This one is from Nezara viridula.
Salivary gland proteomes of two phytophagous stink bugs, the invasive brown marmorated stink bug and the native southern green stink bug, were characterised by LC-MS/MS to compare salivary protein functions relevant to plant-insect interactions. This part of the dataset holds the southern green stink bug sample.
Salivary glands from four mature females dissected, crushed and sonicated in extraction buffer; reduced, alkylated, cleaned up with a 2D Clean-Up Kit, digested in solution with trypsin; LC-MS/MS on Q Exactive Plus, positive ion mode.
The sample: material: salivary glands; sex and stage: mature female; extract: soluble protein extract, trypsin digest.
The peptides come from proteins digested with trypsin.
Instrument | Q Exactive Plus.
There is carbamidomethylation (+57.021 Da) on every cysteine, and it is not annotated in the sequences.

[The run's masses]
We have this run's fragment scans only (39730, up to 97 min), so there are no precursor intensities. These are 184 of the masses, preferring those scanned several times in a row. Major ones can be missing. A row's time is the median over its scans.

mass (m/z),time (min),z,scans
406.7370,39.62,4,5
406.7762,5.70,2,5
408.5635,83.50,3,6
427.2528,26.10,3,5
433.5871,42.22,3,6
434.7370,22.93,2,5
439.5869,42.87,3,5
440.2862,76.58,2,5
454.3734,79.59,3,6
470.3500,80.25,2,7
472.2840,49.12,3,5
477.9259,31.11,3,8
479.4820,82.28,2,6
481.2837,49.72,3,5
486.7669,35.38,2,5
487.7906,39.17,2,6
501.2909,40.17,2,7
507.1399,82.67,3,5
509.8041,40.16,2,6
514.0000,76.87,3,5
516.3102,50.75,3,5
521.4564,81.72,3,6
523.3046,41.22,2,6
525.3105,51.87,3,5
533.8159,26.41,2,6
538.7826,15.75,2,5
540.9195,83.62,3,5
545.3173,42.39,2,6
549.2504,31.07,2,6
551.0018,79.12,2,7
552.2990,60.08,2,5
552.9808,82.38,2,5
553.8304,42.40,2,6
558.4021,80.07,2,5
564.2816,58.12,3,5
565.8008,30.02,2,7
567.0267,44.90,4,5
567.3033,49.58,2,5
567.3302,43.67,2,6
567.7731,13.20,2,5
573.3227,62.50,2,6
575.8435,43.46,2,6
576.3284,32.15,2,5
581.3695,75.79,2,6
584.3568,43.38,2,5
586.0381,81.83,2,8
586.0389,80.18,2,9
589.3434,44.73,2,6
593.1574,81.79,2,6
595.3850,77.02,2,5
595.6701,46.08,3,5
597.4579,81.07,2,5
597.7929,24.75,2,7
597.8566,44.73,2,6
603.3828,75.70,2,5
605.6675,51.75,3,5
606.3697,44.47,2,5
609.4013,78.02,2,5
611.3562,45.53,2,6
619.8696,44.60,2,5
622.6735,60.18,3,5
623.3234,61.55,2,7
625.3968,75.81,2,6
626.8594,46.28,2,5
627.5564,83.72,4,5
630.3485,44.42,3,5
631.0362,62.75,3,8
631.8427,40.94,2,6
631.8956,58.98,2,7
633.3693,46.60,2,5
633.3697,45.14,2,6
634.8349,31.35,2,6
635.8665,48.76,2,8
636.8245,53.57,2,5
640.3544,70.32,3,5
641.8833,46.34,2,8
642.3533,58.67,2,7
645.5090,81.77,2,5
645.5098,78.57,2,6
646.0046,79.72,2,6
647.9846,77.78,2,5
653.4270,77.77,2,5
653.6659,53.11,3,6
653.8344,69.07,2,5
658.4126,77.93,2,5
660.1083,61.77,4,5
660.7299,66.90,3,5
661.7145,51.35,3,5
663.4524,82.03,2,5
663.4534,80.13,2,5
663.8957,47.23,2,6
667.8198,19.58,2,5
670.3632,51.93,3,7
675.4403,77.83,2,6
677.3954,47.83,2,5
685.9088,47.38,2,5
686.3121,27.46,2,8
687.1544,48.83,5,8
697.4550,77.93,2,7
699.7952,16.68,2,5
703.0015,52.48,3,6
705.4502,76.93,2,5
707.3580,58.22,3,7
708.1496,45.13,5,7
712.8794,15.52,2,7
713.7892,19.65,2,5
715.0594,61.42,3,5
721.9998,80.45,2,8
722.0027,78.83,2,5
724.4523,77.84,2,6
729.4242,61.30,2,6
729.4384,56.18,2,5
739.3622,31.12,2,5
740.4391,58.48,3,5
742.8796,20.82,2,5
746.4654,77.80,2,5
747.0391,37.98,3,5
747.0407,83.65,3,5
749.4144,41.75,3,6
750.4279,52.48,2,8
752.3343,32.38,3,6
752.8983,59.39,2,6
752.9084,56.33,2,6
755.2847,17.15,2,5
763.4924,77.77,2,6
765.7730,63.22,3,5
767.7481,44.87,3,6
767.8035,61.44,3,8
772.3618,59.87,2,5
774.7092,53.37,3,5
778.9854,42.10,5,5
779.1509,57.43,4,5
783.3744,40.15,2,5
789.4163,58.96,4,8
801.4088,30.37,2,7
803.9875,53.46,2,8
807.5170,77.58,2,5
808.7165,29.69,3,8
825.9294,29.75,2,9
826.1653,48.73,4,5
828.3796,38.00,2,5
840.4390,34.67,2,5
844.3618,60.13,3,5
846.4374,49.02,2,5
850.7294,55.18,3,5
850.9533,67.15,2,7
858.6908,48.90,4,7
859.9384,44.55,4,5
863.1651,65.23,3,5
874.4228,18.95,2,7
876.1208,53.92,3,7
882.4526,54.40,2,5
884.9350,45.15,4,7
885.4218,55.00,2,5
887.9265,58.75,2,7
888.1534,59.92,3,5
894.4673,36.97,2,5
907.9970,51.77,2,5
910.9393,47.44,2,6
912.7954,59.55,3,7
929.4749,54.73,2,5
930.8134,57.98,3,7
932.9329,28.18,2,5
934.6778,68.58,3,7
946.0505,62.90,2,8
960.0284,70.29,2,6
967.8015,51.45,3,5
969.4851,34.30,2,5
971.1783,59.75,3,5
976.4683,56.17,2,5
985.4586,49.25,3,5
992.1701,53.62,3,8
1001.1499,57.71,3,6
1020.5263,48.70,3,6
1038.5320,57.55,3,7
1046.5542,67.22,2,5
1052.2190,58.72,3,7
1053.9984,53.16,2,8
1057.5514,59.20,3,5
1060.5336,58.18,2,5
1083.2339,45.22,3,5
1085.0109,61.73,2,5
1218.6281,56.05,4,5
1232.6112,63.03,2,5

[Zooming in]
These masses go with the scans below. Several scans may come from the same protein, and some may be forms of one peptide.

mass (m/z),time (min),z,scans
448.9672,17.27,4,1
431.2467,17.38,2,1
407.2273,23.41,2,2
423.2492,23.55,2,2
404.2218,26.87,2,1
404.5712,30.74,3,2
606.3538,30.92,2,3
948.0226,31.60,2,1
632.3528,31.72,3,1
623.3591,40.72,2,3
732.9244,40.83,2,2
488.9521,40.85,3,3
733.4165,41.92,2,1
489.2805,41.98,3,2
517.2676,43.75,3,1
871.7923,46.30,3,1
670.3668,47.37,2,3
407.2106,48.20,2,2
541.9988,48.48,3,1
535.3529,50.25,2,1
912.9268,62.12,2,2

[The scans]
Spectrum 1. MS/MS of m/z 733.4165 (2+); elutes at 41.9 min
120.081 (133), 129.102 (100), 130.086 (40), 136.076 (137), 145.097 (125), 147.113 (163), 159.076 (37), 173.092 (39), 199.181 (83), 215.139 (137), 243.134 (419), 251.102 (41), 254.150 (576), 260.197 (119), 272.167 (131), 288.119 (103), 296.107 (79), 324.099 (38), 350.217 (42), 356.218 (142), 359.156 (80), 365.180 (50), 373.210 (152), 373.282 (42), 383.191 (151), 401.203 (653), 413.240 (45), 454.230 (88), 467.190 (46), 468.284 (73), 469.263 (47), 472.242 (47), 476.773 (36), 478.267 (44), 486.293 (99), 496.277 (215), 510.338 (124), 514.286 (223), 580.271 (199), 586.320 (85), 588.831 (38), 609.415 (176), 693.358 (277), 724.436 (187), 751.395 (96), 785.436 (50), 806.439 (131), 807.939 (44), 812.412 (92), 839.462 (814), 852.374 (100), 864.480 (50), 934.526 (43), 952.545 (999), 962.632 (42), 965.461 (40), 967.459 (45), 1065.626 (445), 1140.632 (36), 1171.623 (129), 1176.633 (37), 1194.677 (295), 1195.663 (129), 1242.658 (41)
Peaks accounted for:
147.11 → y1 +K
260.20 → y2 +L
373.28 → y3 +I
510.34 → y4 +H
724.44 → y6 +DV
839.46 → y7 +N[Deamidated]
952.55 → y8 +I
476.77 → y8++
1065.63 → y9 +I
1194.68 → y10 +E
159.08 → b2 +GT
401.20 → b4 +IE
514.29 → b5 +I
129.10 → y1-H2O
130.09 → y1-NH3
934.53 → y8-H2O
588.83 → y10-H2O++
254.15 → b3-H2O
383.19 → b4-H2O
496.28 → b5-H2O
373.21 → a4
486.29 → a5
215.14 → internal-TI
243.13 → internal-IE
350.22 → internal-VHI
356.22 → internal-IEI
467.19 → internal-N[Deamidated]DVH
Top candidate: GTIEIIN[Deamidated]DVHILK, 99%
From: 60S acidic ribosomal protein P0 (NEZAVI_LOCUS7673, A0A9P0MH07)

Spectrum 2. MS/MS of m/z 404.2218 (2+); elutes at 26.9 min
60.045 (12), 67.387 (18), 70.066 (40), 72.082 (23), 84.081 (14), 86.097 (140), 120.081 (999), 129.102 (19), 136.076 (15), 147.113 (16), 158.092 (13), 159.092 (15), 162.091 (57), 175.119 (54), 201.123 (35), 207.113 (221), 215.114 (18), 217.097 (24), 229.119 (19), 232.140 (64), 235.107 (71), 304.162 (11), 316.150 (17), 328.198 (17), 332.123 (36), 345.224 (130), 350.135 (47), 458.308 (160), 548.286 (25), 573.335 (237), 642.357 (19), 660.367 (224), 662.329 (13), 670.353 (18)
Peaks accounted for:
175.12 → y1 +R
232.14 → y2 +G
345.22 → y3 +L
458.31 → y4 +I
573.34 → y5 +D
660.37 → y6 +S
235.11 → b2 +FS
350.14 → b3 +D
158.09 → y1-NH3
215.11 → y2-NH3
328.20 → y3-NH3
642.36 → y6-H2O
217.10 → b2-H2O
332.12 → b3-H2O
207.11 → a2
201.12 → internal-DI-CO
229.12 → internal-DI
316.15 → internal-SDI
60.05 → imm. S
86.10 → imm. L/I
120.08 → imm. F
Top candidate: FSDILGR, 99%
From: Casein kinase II subunit alpha (NEZAVI_LOCUS10986, A0A9P0HIC9)

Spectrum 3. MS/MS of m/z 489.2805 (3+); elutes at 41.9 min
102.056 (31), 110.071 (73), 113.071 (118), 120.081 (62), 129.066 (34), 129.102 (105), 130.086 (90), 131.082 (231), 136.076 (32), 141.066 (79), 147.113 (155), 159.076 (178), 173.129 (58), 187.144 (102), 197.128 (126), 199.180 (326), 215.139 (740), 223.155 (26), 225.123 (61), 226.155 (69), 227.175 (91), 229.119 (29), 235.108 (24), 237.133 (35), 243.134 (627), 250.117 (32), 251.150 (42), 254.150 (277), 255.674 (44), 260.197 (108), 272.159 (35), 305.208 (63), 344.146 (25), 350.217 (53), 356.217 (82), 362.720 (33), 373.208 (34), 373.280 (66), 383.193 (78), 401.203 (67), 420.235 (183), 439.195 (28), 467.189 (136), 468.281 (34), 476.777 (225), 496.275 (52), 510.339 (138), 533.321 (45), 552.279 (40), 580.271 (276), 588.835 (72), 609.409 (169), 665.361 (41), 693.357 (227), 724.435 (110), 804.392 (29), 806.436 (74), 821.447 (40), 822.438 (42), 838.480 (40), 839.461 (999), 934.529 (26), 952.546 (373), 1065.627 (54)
Same neutral mass as scan 1, in a different charge state and at about the same time. Recurring here: scan 1's y2, y3, y4, y6, y7, y8, y8++ and y9.
Peaks accounted for:
147.11 → y1 +K
260.20 → y2 +L
373.28 → y3 +I
187.14 → y3++
510.34 → y4 +H
255.67 → y4++
609.41 → y5 +V
305.21 → y5++
724.44 → y6 +D
362.72 → y6++
839.46 → y7 +N[Deamidated]
420.24 → y7++
952.55 → y8 +I
476.78 → y8++
1065.63 → y9 +I
533.32 → y9++
159.08 → b2 +GT
272.16 → b3 +I
401.20 → b4 +E
129.10 → y1-H2O
130.09 → y1-NH3
821.45 → y7-H2O
822.44 → y7-NH3
934.53 → y8-H2O
588.84 → y10-H2O++
141.07 → b2-H2O
254.15 → b3-H2O
383.19 → b4-H2O
496.28 → b5-H2O
131.08 → a2
373.21 → a4
197.13 → internal-TI-H2O
199.18 → internal-II-CO
215.14 → internal-TI
223.16 → internal-HI-CO
225.12 → internal-IE-H2O
227.18 → internal-II
229.12 → internal-IN[Deamidated]
237.13 → internal-VH
243.13 → internal-IE
251.15 → internal-HI
344.15 → internal-IN[Deamidated]D
350.22 → internal-VHI
356.22 → internal-IEI
467.19 → internal-N[Deamidated]DVH
102.06 → imm. E
110.07 → imm. H
Top candidate: GTIEIIN[Deamidated]DVHILK, 99%
From: 60S acidic ribosomal protein P0 (NEZAVI_LOCUS7673, A0A9P0MH07)

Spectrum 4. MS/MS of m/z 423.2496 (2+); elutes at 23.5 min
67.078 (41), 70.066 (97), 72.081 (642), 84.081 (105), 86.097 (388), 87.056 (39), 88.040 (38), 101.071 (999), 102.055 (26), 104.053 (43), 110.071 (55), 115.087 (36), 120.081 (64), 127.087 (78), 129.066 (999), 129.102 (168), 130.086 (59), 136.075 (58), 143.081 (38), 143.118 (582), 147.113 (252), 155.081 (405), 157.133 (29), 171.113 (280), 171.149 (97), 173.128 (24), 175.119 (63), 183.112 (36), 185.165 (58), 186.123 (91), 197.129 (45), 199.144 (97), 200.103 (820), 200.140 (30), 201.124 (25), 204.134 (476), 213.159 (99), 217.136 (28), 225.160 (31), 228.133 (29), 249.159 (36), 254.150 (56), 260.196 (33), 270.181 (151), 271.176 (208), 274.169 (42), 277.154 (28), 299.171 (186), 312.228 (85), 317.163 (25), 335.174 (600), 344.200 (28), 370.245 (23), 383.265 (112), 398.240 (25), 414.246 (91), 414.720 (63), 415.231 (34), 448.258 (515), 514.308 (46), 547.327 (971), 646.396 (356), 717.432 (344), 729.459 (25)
Peaks accounted for:
147.11 → y1 +K
204.13 → y2 +G
335.17 → y3 +M
448.26 → y4 +L
547.33 → y5 +V
274.17 → y5++
646.40 → y6 +V
717.43 → y7 +A
129.07 → b2 +GA
200.10 → b3 +A
299.17 → b4 +V
398.24 → b5 +V
129.10 → y1-H2O
130.09 → y1-NH3
186.12 → y2-H2O
317.16 → y3-H2O
101.07 → a2
271.18 → a4
370.25 → a5
414.25 → precursor-H2O++
115.09 → internal-AA-CO
143.08 → internal-AA
143.12 → internal-AV-CO
171.11 → internal-AV
171.15 → internal-VV-CO
185.17 → internal-VL-CO
199.14 → internal-VV
213.16 → internal-VL
270.18 → internal-AVV
312.23 → internal-VVL
344.20 → internal-VLM
383.27 → internal-AVVL
72.08 → imm. V
84.08 → imm. K-NH3
86.10 → imm. L/I
104.05 → imm. M
Top candidate: GAAVVLMGK, 99%
From: 60S acidic ribosomal protein P0 (NEZAVI_LOCUS7673, A0A9P0MH07)

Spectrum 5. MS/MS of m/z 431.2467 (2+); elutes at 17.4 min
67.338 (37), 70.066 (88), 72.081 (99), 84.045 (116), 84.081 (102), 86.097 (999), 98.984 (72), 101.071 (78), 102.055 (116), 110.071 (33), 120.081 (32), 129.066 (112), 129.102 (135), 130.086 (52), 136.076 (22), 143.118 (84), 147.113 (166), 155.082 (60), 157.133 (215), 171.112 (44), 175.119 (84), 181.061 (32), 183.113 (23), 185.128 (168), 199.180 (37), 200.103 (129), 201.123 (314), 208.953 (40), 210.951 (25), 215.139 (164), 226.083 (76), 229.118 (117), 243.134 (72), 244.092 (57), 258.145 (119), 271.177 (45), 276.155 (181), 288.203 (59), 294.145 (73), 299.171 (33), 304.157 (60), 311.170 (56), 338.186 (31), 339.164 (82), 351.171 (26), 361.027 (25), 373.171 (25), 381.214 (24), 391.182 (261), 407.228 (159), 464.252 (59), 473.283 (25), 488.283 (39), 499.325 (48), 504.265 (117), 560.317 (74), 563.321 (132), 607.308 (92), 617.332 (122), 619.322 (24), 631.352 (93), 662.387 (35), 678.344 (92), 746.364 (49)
Relative to scan 4, the neutral mass is about 15.99 Da heavier. Shared peaks include scan 4's b2, b3, b4 and y1. Moved by the same mass: scan 4's y3 to 351.17, y4 to 464.25, y5 to 563.32, y6 to 662.39.
Peaks accounted for:
147.11 → y1 +K
351.17 → y3 +M[Oxidation]G
464.25 → y4 +L
563.32 → y5 +V
662.39 → y6 +V
129.07 → b2 +GA
200.10 → b3 +A
299.17 → b4 +V
129.10 → y1-H2O
130.09 → y1-NH3
499.33 → y5-CH4SO
101.07 → a2
271.18 → a4
72.08 → imm. V
84.08 → imm. K-NH3
86.10 → imm. L/I
Top candidate: GAAVVLM[Oxidation]GK, 99%
From: 60S acidic ribosomal protein P0 (NEZAVI_LOCUS7673, A0A9P0MH07)

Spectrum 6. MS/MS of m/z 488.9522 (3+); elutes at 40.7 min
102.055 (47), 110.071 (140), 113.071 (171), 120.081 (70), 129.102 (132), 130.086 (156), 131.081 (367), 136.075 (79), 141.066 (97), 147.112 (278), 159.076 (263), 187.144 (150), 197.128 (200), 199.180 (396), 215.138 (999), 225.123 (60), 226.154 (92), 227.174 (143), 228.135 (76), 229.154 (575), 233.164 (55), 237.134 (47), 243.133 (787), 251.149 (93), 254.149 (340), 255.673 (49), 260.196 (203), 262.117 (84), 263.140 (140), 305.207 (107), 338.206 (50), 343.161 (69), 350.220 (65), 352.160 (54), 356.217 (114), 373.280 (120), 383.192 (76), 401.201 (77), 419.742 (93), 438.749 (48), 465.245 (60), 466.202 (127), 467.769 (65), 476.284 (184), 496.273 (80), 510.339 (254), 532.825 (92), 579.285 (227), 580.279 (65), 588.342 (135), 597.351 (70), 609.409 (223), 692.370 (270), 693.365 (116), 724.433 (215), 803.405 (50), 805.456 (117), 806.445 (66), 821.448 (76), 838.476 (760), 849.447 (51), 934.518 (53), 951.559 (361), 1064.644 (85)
Against scan 1, this peptide measures about 0.98 Da lighter. Recurring here: scan 1's b2, b4, y1, y2, y3, y4 and y6. Moved by the same mass, divided by the ion's charge: scan 1's y7 to 838.48, y8 to 951.56, y8++ to 476.28, y9 to 1064.64.
Peaks accounted for:
147.11 → y1 +K
260.20 → y2 +L
373.28 → y3 +I
187.14 → y3++
510.34 → y4 +H
255.67 → y4++
609.41 → y5 +V
305.21 → y5++
724.43 → y6 +D
838.48 → y7 +N
419.74 → y7++
951.56 → y8 +I
476.28 → y8++
1064.64 → y9 +I
532.83 → y9++
597.35 → y10++ +E
159.08 → b2 +GT
401.20 → b4 +IE
129.10 → y1-H2O
130.09 → y1-NH3
821.45 → y7-NH3
467.77 → y8-NH3++
588.34 → y10-H2O++
141.07 → b2-H2O
254.15 → b3-H2O
383.19 → b4-H2O
496.27 → b5-H2O
131.08 → a2
197.13 → internal-TI-H2O
199.18 → internal-II-CO
215.14 → internal-TI
225.12 → internal-IE-H2O
227.17 → internal-II
228.14 → internal-IN
237.13 → internal-VH
243.13 → internal-IE
251.15 → internal-HI
338.21 → internal-IEI-H2O
343.16 → internal-IND
350.22 → internal-VHI
352.16 → internal-DVH
356.22 → internal-IEI
465.25 → internal-DVHI
466.20 → internal-NDVH
102.06 → imm. E
110.07 → imm. H
Top candidate: GTIEIINDVHILK, 99%
From: 60S acidic ribosomal protein P0 (NEZAVI_LOCUS7673, A0A9P0MH07)

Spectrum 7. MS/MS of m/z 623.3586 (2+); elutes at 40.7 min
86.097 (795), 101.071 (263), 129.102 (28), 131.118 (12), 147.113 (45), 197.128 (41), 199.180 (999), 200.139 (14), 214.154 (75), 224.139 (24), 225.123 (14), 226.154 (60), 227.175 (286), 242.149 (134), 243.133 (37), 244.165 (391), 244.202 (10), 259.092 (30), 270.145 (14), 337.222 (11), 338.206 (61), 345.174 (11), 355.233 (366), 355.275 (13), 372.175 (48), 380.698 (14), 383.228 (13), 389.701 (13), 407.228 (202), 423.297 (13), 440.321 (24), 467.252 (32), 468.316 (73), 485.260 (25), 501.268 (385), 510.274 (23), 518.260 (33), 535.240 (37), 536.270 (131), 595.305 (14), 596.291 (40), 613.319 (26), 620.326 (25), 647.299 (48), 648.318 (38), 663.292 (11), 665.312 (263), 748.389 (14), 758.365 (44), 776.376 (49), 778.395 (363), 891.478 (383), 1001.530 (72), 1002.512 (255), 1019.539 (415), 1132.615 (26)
Peaks accounted for:
147.11 → y1 +K
244.17 → y2 +P
407.23 → y3 +Y
536.27 → y4 +E
665.31 → y5 +E
778.40 → y6 +L
389.70 → y6++
891.48 → y7 +L
1019.54 → y8 +Q
510.27 → y8++
1132.62 → y9 +I
227.18 → b2 +LI
355.23 → b3 +Q
468.32 → b4 +L
129.10 → y1-H2O
226.15 → y2-H2O
518.26 → y4-H2O
647.30 → y5-H2O
380.70 → y6-H2O++
1001.53 → y8-H2O
1002.51 → y8-NH3
501.27 → y8-H2O++
337.22 → b3-H2O
338.21 → b3-NH3
199.18 → a2
440.32 → a4
214.15 → internal-IQ-CO
225.12 → internal-LE-H2O
242.15 → internal-IQ
243.13 → internal-LE
259.09 → internal-EE
372.18 → internal-LEE
485.26 → internal-LLEE
535.24 → internal-LEEY
86.10 → imm. L/I
101.07 → imm. Q
Top candidate: LIQLLEEYPK, 65%; LIQLIEEYPK, 35%
From: 60S acidic ribosomal protein P0 (NEZAVI_LOCUS7673, A0A9P0MH07)

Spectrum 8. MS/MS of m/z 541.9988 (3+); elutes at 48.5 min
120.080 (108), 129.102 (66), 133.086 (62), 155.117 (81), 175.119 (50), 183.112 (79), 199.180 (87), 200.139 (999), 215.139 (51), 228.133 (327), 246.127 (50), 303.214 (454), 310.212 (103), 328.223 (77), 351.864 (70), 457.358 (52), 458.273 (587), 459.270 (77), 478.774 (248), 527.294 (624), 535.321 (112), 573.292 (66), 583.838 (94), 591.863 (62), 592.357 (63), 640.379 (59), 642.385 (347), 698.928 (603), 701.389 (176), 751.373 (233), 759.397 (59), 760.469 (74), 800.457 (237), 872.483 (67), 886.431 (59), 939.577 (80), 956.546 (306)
Peaks accounted for:
175.12 → y1 +R
458.27 → y4 +PVS
573.29 → y5 +D
701.39 → y6 +K
800.46 → y7 +V
956.55 → y9 +GV
478.77 → y9++
535.32 → y10++ +L
591.86 → y11++ +L
642.39 → y12++ +T
698.93 → y13++ +I
228.13 → b2 +NI
200.14 → a2
215.14 → internal-IT
310.21 → internal-IIT-H2O
328.22 → internal-IIT
Top candidate: NIITLLGVVKDPVSR, 99%
From: Casein kinase II subunit alpha (NEZAVI_LOCUS10986, A0A9P0HIC9)

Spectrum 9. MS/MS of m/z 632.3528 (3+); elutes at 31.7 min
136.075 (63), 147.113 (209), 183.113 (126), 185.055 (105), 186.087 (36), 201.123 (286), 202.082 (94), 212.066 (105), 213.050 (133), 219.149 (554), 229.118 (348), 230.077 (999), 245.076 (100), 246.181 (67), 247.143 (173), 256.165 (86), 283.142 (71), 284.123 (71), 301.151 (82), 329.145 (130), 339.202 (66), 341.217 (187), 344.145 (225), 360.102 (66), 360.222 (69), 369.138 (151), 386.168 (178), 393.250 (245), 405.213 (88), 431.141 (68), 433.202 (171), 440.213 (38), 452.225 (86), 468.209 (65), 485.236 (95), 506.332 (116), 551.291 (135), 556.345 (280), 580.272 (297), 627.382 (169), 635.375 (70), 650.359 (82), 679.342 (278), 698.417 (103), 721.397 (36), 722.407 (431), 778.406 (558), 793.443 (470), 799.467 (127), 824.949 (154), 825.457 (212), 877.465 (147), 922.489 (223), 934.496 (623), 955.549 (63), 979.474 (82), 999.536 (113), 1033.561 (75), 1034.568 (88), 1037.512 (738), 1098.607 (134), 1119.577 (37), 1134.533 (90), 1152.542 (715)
Peaks accounted for:
147.11 → y1 +K
360.22 → y4 +AAA
556.35 → y6 +PV
627.38 → y7 +A
698.42 → y8 +A
799.47 → y9 +T
999.54 → y11 +AE
1098.61 → y12 +V
824.95 → y18++
247.14 → b2 +FV
201.12 → y2-NH3
219.15 → a2
825.46 → y18++ iso1
Top candidate: FVTAAAHVVAETAAPVAAAK, 90%
From: a variant or close relative of 60S acidic ribosomal protein P0 (NEZAVI_LOCUS7673, A0A9P0MH07)
Likely also present: DNVGVVVFGNDK (2+, m/z 631.82): b2 230.08, b3 329.15, b4 386.17, y4 433.20, b5 485.24, y5 580.27, y6 679.34, y7 778.41, y9 934.50, y10 1033.56

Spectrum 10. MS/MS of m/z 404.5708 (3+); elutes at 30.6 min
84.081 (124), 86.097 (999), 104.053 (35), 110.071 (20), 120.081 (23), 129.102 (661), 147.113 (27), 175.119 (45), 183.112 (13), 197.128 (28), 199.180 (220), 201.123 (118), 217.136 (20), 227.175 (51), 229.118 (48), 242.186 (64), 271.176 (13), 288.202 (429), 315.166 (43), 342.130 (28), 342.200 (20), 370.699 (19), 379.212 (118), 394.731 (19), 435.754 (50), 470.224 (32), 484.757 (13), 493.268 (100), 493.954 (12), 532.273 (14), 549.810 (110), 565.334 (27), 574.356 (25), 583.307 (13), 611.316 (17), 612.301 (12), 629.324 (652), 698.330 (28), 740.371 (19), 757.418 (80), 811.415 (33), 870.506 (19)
Peaks accounted for:
175.12 → y1 +R
288.20 → y2 +L
532.27 → y4 +ED
629.32 → y5 +P
315.17 → y5++
757.42 → y6 +K
379.21 → y6++
870.51 → y7 +I
435.75 → y7++
493.27 → y8++ +D
549.81 → y9++ +L
227.18 → b2 +IL
342.20 → b3 +D
271.18 → y2-NH3
611.32 → y5-H2O
612.30 → y5-NH3
370.70 → y6-NH3++
484.76 → y8-NH3++
199.18 → a2
201.12 → internal-LD-CO
229.12 → internal-LD
242.19 → internal-IK
342.13 → internal-PED
470.22 → internal-KPED
84.08 → imm. K-NH3
86.10 → imm. L/I
Top candidate: ILDIKPEDLR, 99%
From: 60S acidic ribosomal protein P0 (NEZAVI_LOCUS7673, A0A9P0MH07)

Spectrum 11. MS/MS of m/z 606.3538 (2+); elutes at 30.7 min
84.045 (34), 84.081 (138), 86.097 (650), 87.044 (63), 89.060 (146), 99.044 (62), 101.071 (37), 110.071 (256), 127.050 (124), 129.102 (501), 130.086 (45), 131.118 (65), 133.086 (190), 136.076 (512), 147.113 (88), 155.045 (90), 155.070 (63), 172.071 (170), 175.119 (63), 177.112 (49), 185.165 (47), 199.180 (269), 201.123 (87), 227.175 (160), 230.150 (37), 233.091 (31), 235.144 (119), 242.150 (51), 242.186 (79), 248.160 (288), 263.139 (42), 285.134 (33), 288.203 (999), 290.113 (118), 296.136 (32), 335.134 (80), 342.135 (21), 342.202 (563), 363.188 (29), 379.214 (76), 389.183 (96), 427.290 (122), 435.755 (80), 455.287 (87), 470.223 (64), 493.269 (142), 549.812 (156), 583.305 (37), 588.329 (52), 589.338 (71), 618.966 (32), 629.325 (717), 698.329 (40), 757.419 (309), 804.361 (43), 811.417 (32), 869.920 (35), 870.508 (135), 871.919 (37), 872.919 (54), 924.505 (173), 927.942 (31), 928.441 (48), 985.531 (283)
The same neutral mass as scan 10, in a different charge state and at about the same time. Recurring here: that scan's y2, y5, y6, y6++, y7, y7++, y8++ and y9++.
Peaks accounted for:
175.12 → y1 +R
288.20 → y2 +L
629.33 → y5 +PED
757.42 → y6 +K
379.21 → y6++
870.51 → y7 +I
435.76 → y7++
985.53 → y8 +D
493.27 → y8++
549.81 → y9++ +L
227.18 → b2 +IL
342.20 → b3 +D
455.29 → b4 +I
924.51 → b8
199.18 → a2
427.29 → a4
242.19 → internal-IK
470.22 → internal-KPED
84.05 → imm. E-H2O
84.08 → imm. K-NH3
86.10 → imm. L/I
Top candidate: ILDIKPEDLR, 99%
From: 60S acidic ribosomal protein P0 (NEZAVI_LOCUS7673, A0A9P0MH07)

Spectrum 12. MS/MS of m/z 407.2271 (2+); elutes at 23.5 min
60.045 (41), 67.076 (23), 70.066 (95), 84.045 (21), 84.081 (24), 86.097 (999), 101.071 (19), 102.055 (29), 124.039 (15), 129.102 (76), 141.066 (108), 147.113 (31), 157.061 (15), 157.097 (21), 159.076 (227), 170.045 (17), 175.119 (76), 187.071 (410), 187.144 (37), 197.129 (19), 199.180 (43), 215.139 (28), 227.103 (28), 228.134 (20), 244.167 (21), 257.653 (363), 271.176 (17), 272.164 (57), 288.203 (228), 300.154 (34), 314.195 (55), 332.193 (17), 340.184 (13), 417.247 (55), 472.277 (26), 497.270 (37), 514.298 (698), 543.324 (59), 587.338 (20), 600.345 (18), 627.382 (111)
Peaks accounted for:
175.12 → y1 +R
288.20 → y2 +I
417.25 → y3 +E
514.30 → y4 +P
257.65 → y4++
627.38 → y5 +L
314.20 → y5++
187.07 → b2 +GE
300.15 → b3 +L
271.18 → y2-NH3
497.27 → y4-NH3
159.08 → a2
227.10 → internal-PE
340.18 → internal-ELP
70.07 → imm. P
84.05 → imm. E-H2O
86.10 → imm. L/I
102.06 → imm. E
Top candidate: GELPEIR, 99%
From: 60S acidic ribosomal protein P0 (NEZAVI_LOCUS7673, A0A9P0MH07)

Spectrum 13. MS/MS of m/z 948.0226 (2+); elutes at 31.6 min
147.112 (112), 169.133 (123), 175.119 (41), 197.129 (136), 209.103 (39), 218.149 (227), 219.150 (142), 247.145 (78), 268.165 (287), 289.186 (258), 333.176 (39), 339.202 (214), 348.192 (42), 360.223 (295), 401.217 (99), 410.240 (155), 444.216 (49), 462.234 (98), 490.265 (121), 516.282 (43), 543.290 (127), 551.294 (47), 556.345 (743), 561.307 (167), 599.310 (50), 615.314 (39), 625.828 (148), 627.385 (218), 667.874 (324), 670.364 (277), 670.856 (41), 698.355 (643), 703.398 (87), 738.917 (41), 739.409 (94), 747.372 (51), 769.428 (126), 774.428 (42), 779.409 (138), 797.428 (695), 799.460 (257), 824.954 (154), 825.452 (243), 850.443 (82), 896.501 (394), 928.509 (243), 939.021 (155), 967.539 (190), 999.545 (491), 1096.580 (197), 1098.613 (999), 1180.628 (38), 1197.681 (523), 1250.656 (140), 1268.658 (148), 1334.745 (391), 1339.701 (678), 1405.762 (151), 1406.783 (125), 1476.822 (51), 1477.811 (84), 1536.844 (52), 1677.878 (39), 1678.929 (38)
The same neutral mass as scan 9, at another charge and at about the same time. Shared peaks include scan 9's y1, y4, y6, y7, y9, y11, y12 and y18++.
Peaks accounted for:
147.11 → y1 +K
218.15 → y2 +A
289.19 → y3 +A
360.22 → y4 +A
556.35 → y6 +PV
627.39 → y7 +A
799.46 → y9 +TA
928.51 → y10 +E
999.55 → y11 +A
1098.61 → y12 +V
1197.68 → y13 +V
1334.75 → y14 +H
667.87 → y14++
1405.76 → y15 +A
703.40 → y15++
1476.82 → y16 +A
738.92 → y16++
774.43 → y17++ +A
824.95 → y18++ +T
247.15 → b2 +FV
348.19 → b3 +T
490.27 → b5 +AA
561.31 → b6 +A
698.36 → b7 +H
797.43 → b8 +V
896.50 → b9 +V
967.54 → b10 +A
1096.58 → b11 +E
599.31 → b12++ +T
1268.66 → b13 +A
1339.70 → b14 +A
670.36 → b14++
1677.88 → b18
401.22 → b4-H2O
543.29 → b6-H2O
779.41 → b8-H2O
1250.66 → b13-H2O
625.83 → b13-H2O++
219.15 → a2
939.02 → precursor-H2O++
169.13 → internal-PV-CO
197.13 → internal-PV
209.10 → internal-AH
268.17 → internal-APV
339.20 → internal-AAPV
410.24 → internal-PVAAA
825.45 → y18++ iso1
Top candidate: FVTAAAHVVAETAAPVAAAK, 99%
From: a variant or close relative of 60S acidic ribosomal protein P0 (NEZAVI_LOCUS7673, A0A9P0MH07)

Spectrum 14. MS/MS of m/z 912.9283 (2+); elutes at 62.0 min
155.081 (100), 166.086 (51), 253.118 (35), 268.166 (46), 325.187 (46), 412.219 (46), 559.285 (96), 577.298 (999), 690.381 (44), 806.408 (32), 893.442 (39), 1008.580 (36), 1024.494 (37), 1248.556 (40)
Peaks accounted for: none
Top candidate: unidentified

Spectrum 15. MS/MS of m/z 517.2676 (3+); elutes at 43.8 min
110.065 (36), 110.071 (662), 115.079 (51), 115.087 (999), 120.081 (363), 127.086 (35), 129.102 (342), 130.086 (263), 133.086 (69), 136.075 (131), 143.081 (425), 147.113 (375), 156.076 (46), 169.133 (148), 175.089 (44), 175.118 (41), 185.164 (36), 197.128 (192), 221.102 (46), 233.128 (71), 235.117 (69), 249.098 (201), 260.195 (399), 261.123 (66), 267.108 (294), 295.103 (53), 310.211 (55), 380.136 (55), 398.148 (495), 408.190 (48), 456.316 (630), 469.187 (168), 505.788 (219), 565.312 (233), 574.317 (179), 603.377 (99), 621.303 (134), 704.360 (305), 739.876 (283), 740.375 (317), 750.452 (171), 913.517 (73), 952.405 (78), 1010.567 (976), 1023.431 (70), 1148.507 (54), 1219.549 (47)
Peaks accounted for:
147.11 → y1 +K
260.20 → y2 +L
456.32 → y4 +PV
603.38 → y5 +F
750.45 → y6 +F
913.52 → y7 +Y
1010.57 → y8 +P
505.79 → y8++
574.32 → y9++ +H
704.36 → y11++ +ME
739.88 → y12++ +A
143.08 → b2 +AA
129.10 → y1-H2O
130.09 → y1-NH3
115.09 → a2
169.13 → internal-PV-CO
197.13 → internal-PV
233.13 → internal-PY-CO
235.12 → internal-HP
249.10 → internal-EH-H2O
261.12 → internal-PY
267.11 → internal-EH
310.21 → internal-PVL
380.14 → internal-MEH-H2O
398.15 → internal-MEH
408.19 → internal-PYF
469.19 → internal-AMEH
110.07 → imm. H
120.08 → imm. F
136.08 → imm. Y
740.38 → y12++ iso1
Top candidate: AAMEHPYFFPVLK, 99%
From: Casein kinase II subunit alpha (NEZAVI_LOCUS10986, A0A9P0HIC9)

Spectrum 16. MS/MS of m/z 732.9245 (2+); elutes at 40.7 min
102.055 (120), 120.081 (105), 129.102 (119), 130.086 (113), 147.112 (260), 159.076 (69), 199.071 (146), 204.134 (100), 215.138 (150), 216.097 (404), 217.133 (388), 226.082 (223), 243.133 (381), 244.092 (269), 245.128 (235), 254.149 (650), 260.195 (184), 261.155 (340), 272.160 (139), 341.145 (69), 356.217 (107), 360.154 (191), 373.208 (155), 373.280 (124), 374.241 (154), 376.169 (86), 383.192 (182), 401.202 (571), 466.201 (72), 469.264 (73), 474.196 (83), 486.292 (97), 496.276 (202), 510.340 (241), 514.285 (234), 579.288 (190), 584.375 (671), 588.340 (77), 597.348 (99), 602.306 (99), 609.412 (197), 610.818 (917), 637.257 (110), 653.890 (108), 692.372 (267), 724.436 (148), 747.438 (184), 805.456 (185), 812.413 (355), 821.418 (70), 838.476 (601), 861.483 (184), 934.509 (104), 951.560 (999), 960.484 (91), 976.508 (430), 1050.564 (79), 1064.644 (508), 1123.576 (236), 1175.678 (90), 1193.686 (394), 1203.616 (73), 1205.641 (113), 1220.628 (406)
The same neutral mass as scan 6, in a different charge state and at about the same time. Shared peaks include that scan's y3, y4, y5, y6, y7, y8, y9 and y10++.
Peaks accounted for:
147.11 → y1 +K
260.20 → y2 +L
373.28 → y3 +I
510.34 → y4 +H
609.41 → y5 +V
724.44 → y6 +D
838.48 → y7 +N
951.56 → y8 +I
1064.64 → y9 +I
1193.69 → y10 +E
597.35 → y10++
653.89 → y11++ +I
159.08 → b2 +GT
272.16 → b3 +I
401.20 → b4 +E
514.29 → b5 +I
1205.64 → b11
129.10 → y1-H2O
130.09 → y1-NH3
1175.68 → y10-H2O
588.34 → y10-H2O++
254.15 → b3-H2O
383.19 → b4-H2O
496.28 → b5-H2O
373.21 → a4
486.29 → a5
215.14 → internal-TI
243.13 → internal-IE
356.22 → internal-IEI
466.20 → internal-NDVH
102.06 → imm. E
Top candidate: GTIEIINDVHILK, 99%
From: 60S acidic ribosomal protein P0 (NEZAVI_LOCUS7673, A0A9P0MH07)
Likely also present: NEPFDNYPLLGGK (2+, m/z 732.36): y2 204.13, b2 244.09, y3 261.16, b3 341.15, y4 374.24, y6 584.38, y7 747.44, y8 861.48, y9 976.51, y10 1123.58, y11 1220.63

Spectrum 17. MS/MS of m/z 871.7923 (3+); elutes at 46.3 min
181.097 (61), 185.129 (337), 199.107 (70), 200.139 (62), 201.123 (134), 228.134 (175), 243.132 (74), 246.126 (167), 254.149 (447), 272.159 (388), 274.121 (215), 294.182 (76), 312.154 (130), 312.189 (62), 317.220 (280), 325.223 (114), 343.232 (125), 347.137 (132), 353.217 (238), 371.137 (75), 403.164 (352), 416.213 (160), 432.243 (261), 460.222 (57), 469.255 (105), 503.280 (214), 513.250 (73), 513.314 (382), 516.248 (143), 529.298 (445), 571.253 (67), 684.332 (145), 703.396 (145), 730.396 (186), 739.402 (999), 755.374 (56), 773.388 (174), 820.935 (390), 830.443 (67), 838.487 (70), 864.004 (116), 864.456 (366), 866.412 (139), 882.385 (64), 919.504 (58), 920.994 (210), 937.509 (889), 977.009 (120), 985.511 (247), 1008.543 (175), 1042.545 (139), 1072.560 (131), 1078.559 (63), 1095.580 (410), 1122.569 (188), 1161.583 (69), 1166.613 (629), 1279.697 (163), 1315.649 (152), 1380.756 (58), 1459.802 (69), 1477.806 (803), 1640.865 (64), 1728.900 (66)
Peaks accounted for:
317.22 → y3 +GLK
432.24 → y4 +N[Deamidated]
503.28 → y5 +A
703.40 → y7 +SI
937.51 → y9 +PH
469.26 → y9++
1008.54 → y10 +A
1095.58 → y11 +S
1166.61 → y12 +A
1279.70 → y13 +I
1380.76 → y14 +T
1477.81 → y15 +P
739.40 → y15++
1640.87 → y16 +Y
820.94 → y16++
864.46 → y17++ +S
920.99 → y18++ +I
985.51 → y19++ +E
185.13 → b2 +LA
272.16 → b3 +S
773.39 → b7
919.50 → y9-H2O
1078.56 → y11-NH3
1459.80 → y15-H2O
730.40 → y15-H2O++
977.01 → y19-NH3++
254.15 → b3-H2O
353.22 → b4-H2O
513.25 → b5-H2O
755.37 → b7-H2O
181.10 → internal-PT-H2O
199.11 → internal-PT
201.12 → internal-IS
243.13 → internal-LE
246.13 → internal-CL-CO
274.12 → internal-CL
294.18 → internal-PTI-H2O
312.19 → internal-PTI
347.14 → internal-SVC
403.16 → internal-CLE
460.22 → internal-SVCL
516.25 → internal-CLEI
Top candidate: LASVCLEISYPTIASAPHSIAN[Deamidated]GLK, 99%
From: 60S acidic ribosomal protein P0 (NEZAVI_LOCUS7673, A0A9P0MH07)

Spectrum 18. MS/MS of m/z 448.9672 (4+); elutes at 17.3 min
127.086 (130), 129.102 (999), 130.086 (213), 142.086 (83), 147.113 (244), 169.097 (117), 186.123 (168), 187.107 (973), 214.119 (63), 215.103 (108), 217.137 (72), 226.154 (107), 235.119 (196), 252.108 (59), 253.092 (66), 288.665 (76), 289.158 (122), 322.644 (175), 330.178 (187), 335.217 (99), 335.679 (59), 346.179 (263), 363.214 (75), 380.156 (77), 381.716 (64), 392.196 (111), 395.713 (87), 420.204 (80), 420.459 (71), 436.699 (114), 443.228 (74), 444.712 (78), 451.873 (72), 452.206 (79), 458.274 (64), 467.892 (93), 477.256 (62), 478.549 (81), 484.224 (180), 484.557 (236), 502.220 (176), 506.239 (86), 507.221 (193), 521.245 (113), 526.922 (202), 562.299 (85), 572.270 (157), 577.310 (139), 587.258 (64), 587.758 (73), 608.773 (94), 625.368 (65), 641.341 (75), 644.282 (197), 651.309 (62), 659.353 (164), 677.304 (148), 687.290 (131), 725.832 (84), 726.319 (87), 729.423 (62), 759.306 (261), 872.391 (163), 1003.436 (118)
Peaks accounted for:
147.11 → y1 +K
392.20 → y3 +NM
507.22 → y4 +D
644.28 → y5 +H
322.64 → y5++
759.31 → y6 +D
380.16 → y6++
872.39 → y7 +I
436.70 → y7++
1003.44 → y8 +M
502.22 → y8++
608.77 → y10++ +NV
677.30 → y11++ +H
451.87 → y11+++
725.83 → y12++ +P
484.22 → y12+++
526.92 → y13+++ +K
215.10 → b2 +DV
577.31 → b5 +KPH
289.16 → b5++
346.18 → b6++ +N
395.71 → b7++ +V
467.89 → b12+++
129.10 → y1-H2O
130.09 → y1-NH3
187.11 → a2
444.71 → precursor-NH3++++
186.12 → internal-NV-CO
214.12 → internal-NV
226.15 → internal-KP
235.12 → internal-PH
252.11 → internal-HN
253.09 → internal-DH
363.21 → internal-KPH
477.26 → internal-KPHN
452.21 → y11+++ iso1
484.56 → y12+++ iso1
Top candidate: DVKPHNVMIDHDNMK, 99%
From: Casein kinase II subunit alpha (NEZAVI_LOCUS10986, A0A9P0HIC9)

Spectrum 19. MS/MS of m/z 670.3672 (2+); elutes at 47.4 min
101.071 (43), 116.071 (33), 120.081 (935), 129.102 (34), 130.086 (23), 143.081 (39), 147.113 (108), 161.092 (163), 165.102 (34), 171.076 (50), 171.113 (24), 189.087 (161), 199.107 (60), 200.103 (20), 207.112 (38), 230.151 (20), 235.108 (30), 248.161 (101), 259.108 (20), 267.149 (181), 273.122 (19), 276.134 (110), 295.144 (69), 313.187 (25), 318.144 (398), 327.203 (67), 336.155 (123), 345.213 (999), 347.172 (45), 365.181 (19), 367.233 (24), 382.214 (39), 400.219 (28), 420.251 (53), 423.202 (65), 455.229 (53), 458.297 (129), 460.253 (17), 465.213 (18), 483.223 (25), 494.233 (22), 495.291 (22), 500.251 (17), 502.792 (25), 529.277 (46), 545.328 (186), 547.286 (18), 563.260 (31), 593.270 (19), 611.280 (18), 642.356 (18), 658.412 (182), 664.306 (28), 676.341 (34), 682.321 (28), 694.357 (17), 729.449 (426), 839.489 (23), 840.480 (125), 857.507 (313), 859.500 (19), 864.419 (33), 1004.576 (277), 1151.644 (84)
Peaks accounted for:
147.11 → y1 +K
248.16 → y2 +T
345.21 → y3 +P
458.30 → y4 +I
545.33 → y5 +S
658.41 → y6 +L
729.45 → y7 +A
857.51 → y8 +Q
1004.58 → y9 +F
502.79 → y9++
1151.64 → y10 +F
189.09 → b2 +TS
336.16 → b3 +F
483.22 → b4 +F
611.28 → b5 +Q
682.32 → b6 +A
129.10 → y1-H2O
130.09 → y1-NH3
230.15 → y2-H2O
327.20 → y3-H2O
840.48 → y8-NH3
420.25 → y8-H2O++
171.08 → b2-H2O
318.14 → b3-H2O
465.21 → b4-H2O
593.27 → b5-H2O
664.31 → b6-H2O
864.42 → b8-H2O
161.09 → a2
455.23 → a4
171.11 → internal-PT-CO
199.11 → internal-PT
200.10 → internal-QA
207.11 → internal-SF-CO
235.11 → internal-SF
267.15 → internal-FF-CO
276.13 → internal-FQ
295.14 → internal-FF
313.19 → internal-QAL
347.17 → internal-FQA
400.22 → internal-QALS
423.20 → internal-FFQ
460.25 → internal-FQAL
101.07 → imm. Q
120.08 → imm. F
Top candidate: TSFFQALSIPTK, 99%
From: 60S acidic ribosomal protein P0 (NEZAVI_LOCUS7673, A0A9P0MH07)

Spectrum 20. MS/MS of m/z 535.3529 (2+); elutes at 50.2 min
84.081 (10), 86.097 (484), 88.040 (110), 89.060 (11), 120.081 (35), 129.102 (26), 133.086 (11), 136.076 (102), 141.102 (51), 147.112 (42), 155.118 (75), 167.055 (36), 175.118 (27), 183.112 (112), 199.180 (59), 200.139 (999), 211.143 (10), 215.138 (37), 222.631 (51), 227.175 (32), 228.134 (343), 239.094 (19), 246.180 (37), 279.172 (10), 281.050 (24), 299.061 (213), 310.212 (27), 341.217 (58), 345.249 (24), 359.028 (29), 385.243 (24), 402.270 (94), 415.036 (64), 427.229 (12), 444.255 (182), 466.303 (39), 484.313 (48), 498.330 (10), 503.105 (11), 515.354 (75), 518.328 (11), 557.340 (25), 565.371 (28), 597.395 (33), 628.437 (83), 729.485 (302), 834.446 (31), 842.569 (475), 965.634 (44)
Compared with scan 8, this peptide measures about 554.28 Da lighter. Recurring here: that scan's b2. Shifted by that mass: scan 8's y7 to 246.18 (y2 here), y9 to 402.27 (y4 here).
Peaks accounted for:
147.11 → y1 +K
246.18 → y2 +V
345.25 → y3 +V
402.27 → y4 +G
515.35 → y5 +L
628.44 → y6 +L
729.49 → y7 +T
842.57 → y8 +I
228.13 → b2 +NI
341.22 → b3 +I
129.10 → y1-H2O
385.24 → y4-NH3
498.33 → y5-NH3
200.14 → a2
199.18 → internal-II-CO
215.14 → internal-IT
227.18 → internal-II
84.08 → imm. K-NH3
86.10 → imm. L/I
Top candidate: NIITLLGVVK, 99%
From: Casein kinase II subunit alpha (NEZAVI_LOCUS10986, A0A9P0HIC9)

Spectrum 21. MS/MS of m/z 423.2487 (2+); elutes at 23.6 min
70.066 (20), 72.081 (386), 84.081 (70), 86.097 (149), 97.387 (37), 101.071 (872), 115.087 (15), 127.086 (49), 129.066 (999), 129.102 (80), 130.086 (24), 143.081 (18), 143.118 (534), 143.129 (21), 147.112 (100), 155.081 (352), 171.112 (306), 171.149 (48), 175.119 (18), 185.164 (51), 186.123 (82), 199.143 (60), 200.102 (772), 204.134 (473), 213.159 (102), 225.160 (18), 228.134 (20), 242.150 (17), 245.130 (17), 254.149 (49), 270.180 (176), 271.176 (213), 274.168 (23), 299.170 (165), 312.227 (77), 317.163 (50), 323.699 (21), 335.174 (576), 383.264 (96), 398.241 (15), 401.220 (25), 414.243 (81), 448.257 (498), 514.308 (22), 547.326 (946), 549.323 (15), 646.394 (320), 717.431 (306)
Same precursor as scan 4 and at about the same time. The peaks in common include scan 4's y1, y2, y3, y4, y5, y5++, y6 and y7.
Peaks accounted for:
147.11 → y1 +K
204.13 → y2 +G
335.17 → y3 +M
448.26 → y4 +L
547.33 → y5 +V
274.17 → y5++
646.39 → y6 +V
323.70 → y6++
717.43 → y7 +A
129.07 → b2 +GA
200.10 → b3 +A
299.17 → b4 +V
398.24 → b5 +V
129.10 → y1-H2O
130.09 → y1-NH3
186.12 → y2-H2O
317.16 → y3-H2O
101.07 → a2
271.18 → a4
414.24 → precursor-H2O++
115.09 → internal-AA-CO
143.08 → internal-AA
143.12 → internal-AV-CO
171.11 → internal-AV
171.15 → internal-VV-CO
185.16 → internal-VL-CO
199.14 → internal-VV
213.16 → internal-VL
242.15 → internal-AAV
245.13 → internal-LM
270.18 → internal-AVV
312.23 → internal-VVL
383.26 → internal-AVVL
401.22 → internal-VLMG
72.08 → imm. V
84.08 → imm. K-NH3
86.10 → imm. L/I
Top candidate: GAAVVLMGK, 99%
From: 60S acidic ribosomal protein P0 (NEZAVI_LOCUS7673, A0A9P0MH07)

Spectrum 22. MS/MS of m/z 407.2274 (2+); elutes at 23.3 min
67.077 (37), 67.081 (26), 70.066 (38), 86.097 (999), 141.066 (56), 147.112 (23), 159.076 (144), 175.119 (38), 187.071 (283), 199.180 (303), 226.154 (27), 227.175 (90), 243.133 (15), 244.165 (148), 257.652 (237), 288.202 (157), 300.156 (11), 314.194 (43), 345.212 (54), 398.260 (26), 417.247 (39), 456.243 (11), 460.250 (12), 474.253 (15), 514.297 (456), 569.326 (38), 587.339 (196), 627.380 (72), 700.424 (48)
The same precursor as scan 12 and at about the same time. Recurring here: that scan's b3, y1, y2, y3, y4, y4++, y5 and y5++.
Peaks accounted for:
175.12 → y1 +R
288.20 → y2 +I
417.25 → y3 +E
514.30 → y4 +P
257.65 → y4++
627.38 → y5 +L
314.19 → y5++
187.07 → b2 +GE
300.16 → b3 +L
159.08 → a2
243.13 → internal-EL
70.07 → imm. P
86.10 → imm. L/I
Top candidate: GELPEIR, 99%
From: 60S acidic ribosomal protein P0 (NEZAVI_LOCUS7673, A0A9P0MH07)

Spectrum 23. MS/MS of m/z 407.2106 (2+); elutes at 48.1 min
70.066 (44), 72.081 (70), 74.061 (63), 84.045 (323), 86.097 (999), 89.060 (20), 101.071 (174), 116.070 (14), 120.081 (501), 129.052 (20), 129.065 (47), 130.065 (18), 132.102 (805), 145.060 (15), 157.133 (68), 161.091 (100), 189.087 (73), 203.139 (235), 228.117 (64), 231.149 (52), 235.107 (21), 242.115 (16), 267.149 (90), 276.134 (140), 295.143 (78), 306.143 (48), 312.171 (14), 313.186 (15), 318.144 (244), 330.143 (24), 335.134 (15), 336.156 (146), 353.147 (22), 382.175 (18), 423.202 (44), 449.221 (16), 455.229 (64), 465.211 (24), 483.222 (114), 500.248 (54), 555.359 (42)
Against scan 19, this peptide measures about 526.31 Da lighter. Shared peaks include that scan's b2, b3 and b4. Moved by the same mass: scan 19's y6 to 132.10 (y1 here), y7 to 203.14 (y2 here).
Peaks accounted for:
132.10 → y1 +L
203.14 → y2 +A
189.09 → b2 +TS
336.16 → b3 +F
483.22 → b4 +F
313.19 → y3-H2O
318.14 → b3-H2O
465.21 → b4-H2O
74.06 → a1
161.09 → a2
455.23 → a4
235.11 → internal-SF
267.15 → internal-FF-CO
276.13 → internal-FQ
295.14 → internal-FF
382.18 → internal-SFF
423.20 → internal-FFQ
84.05 → imm. Q-NH3
86.10 → imm. L/I
101.07 → imm. Q
120.08 → imm. F
Top candidate: TSFFQAL, 95%
From: 60S acidic ribosomal protein P0 (NEZAVI_LOCUS7673, A0A9P0MH07)

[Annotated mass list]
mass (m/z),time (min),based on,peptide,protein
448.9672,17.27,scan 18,DVKPHNVMIDHDNMK,Casein kinase II subunit alpha (A0A9P0HIC9)
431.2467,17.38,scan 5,GAAVVLM[Oxidation]GK,60S acidic ribosomal protein P0 (A0A9P0MH07)
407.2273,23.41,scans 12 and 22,GELPEIR,60S acidic ribosomal protein P0 (A0A9P0MH07)
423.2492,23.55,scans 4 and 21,GAAVVLMGK,60S acidic ribosomal protein P0 (A0A9P0MH07)
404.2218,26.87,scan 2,FSDILGR,Casein kinase II subunit alpha (A0A9P0HIC9)
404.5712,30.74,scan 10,ILDIKPEDLR,60S acidic ribosomal protein P0 (A0A9P0MH07)
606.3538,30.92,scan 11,ILDIKPEDLR,60S acidic ribosomal protein P0 (A0A9P0MH07)
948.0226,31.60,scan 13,FVTAAAHVVAETAAPVAAAK,a variant or close relative of 60S acidic ribosomal protein P0 (A0A9P0MH07)
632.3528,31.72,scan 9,FVTAAAHVVAETAAPVAAAK,a variant or close relative of 60S acidic ribosomal protein P0 (A0A9P0MH07)
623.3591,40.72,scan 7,LIQLLEEYPK (I or L uncertain),60S acidic ribosomal protein P0 (A0A9P0MH07)
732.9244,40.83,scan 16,GTIEIINDVHILK,60S acidic ribosomal protein P0 (A0A9P0MH07)
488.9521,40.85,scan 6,GTIEIINDVHILK,60S acidic ribosomal protein P0 (A0A9P0MH07)
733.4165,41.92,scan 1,GTIEIIN[Deamidated]DVHILK,60S acidic ribosomal protein P0 (A0A9P0MH07)
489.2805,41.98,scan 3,GTIEIIN[Deamidated]DVHILK,60S acidic ribosomal protein P0 (A0A9P0MH07)
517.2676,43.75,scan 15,AAMEHPYFFPVLK,Casein kinase II subunit alpha (A0A9P0HIC9)
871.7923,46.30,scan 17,LASVCLEISYPTIASAPHSIAN[Deamidated]GLK,60S acidic ribosomal protein P0 (A0A9P0MH07)
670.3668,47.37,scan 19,TSFFQALSIPTK,60S acidic ribosomal protein P0 (A0A9P0MH07)
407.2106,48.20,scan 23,TSFFQAL,60S acidic ribosomal protein P0 (A0A9P0MH07)
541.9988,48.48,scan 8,NIITLLGVVKDPVSR,Casein kinase II subunit alpha (A0A9P0HIC9)
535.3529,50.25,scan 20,NIITLLGVVK,Casein kinase II subunit alpha (A0A9P0HIC9)
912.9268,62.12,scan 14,unlabelled,-

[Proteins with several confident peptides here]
- Scans 1, 3, 4, 5, 6, 7, 9, 10, 11, 12, 13, 16, 17, 19, 21, 22 and 23: 9 peptides of 60S acidic ribosomal protein P0 (NEZAVI_LOCUS7673, A0A9P0MH07) or of its close relatives.
- Scans 2, 8, 15, 18 and 20: 5 peptides of Casein kinase II subunit alpha (NEZAVI_LOCUS10986, A0A9P0HIC9). These scans cover residues 91-105, 154-168, 267-273 and 315-327 of its 352 residues.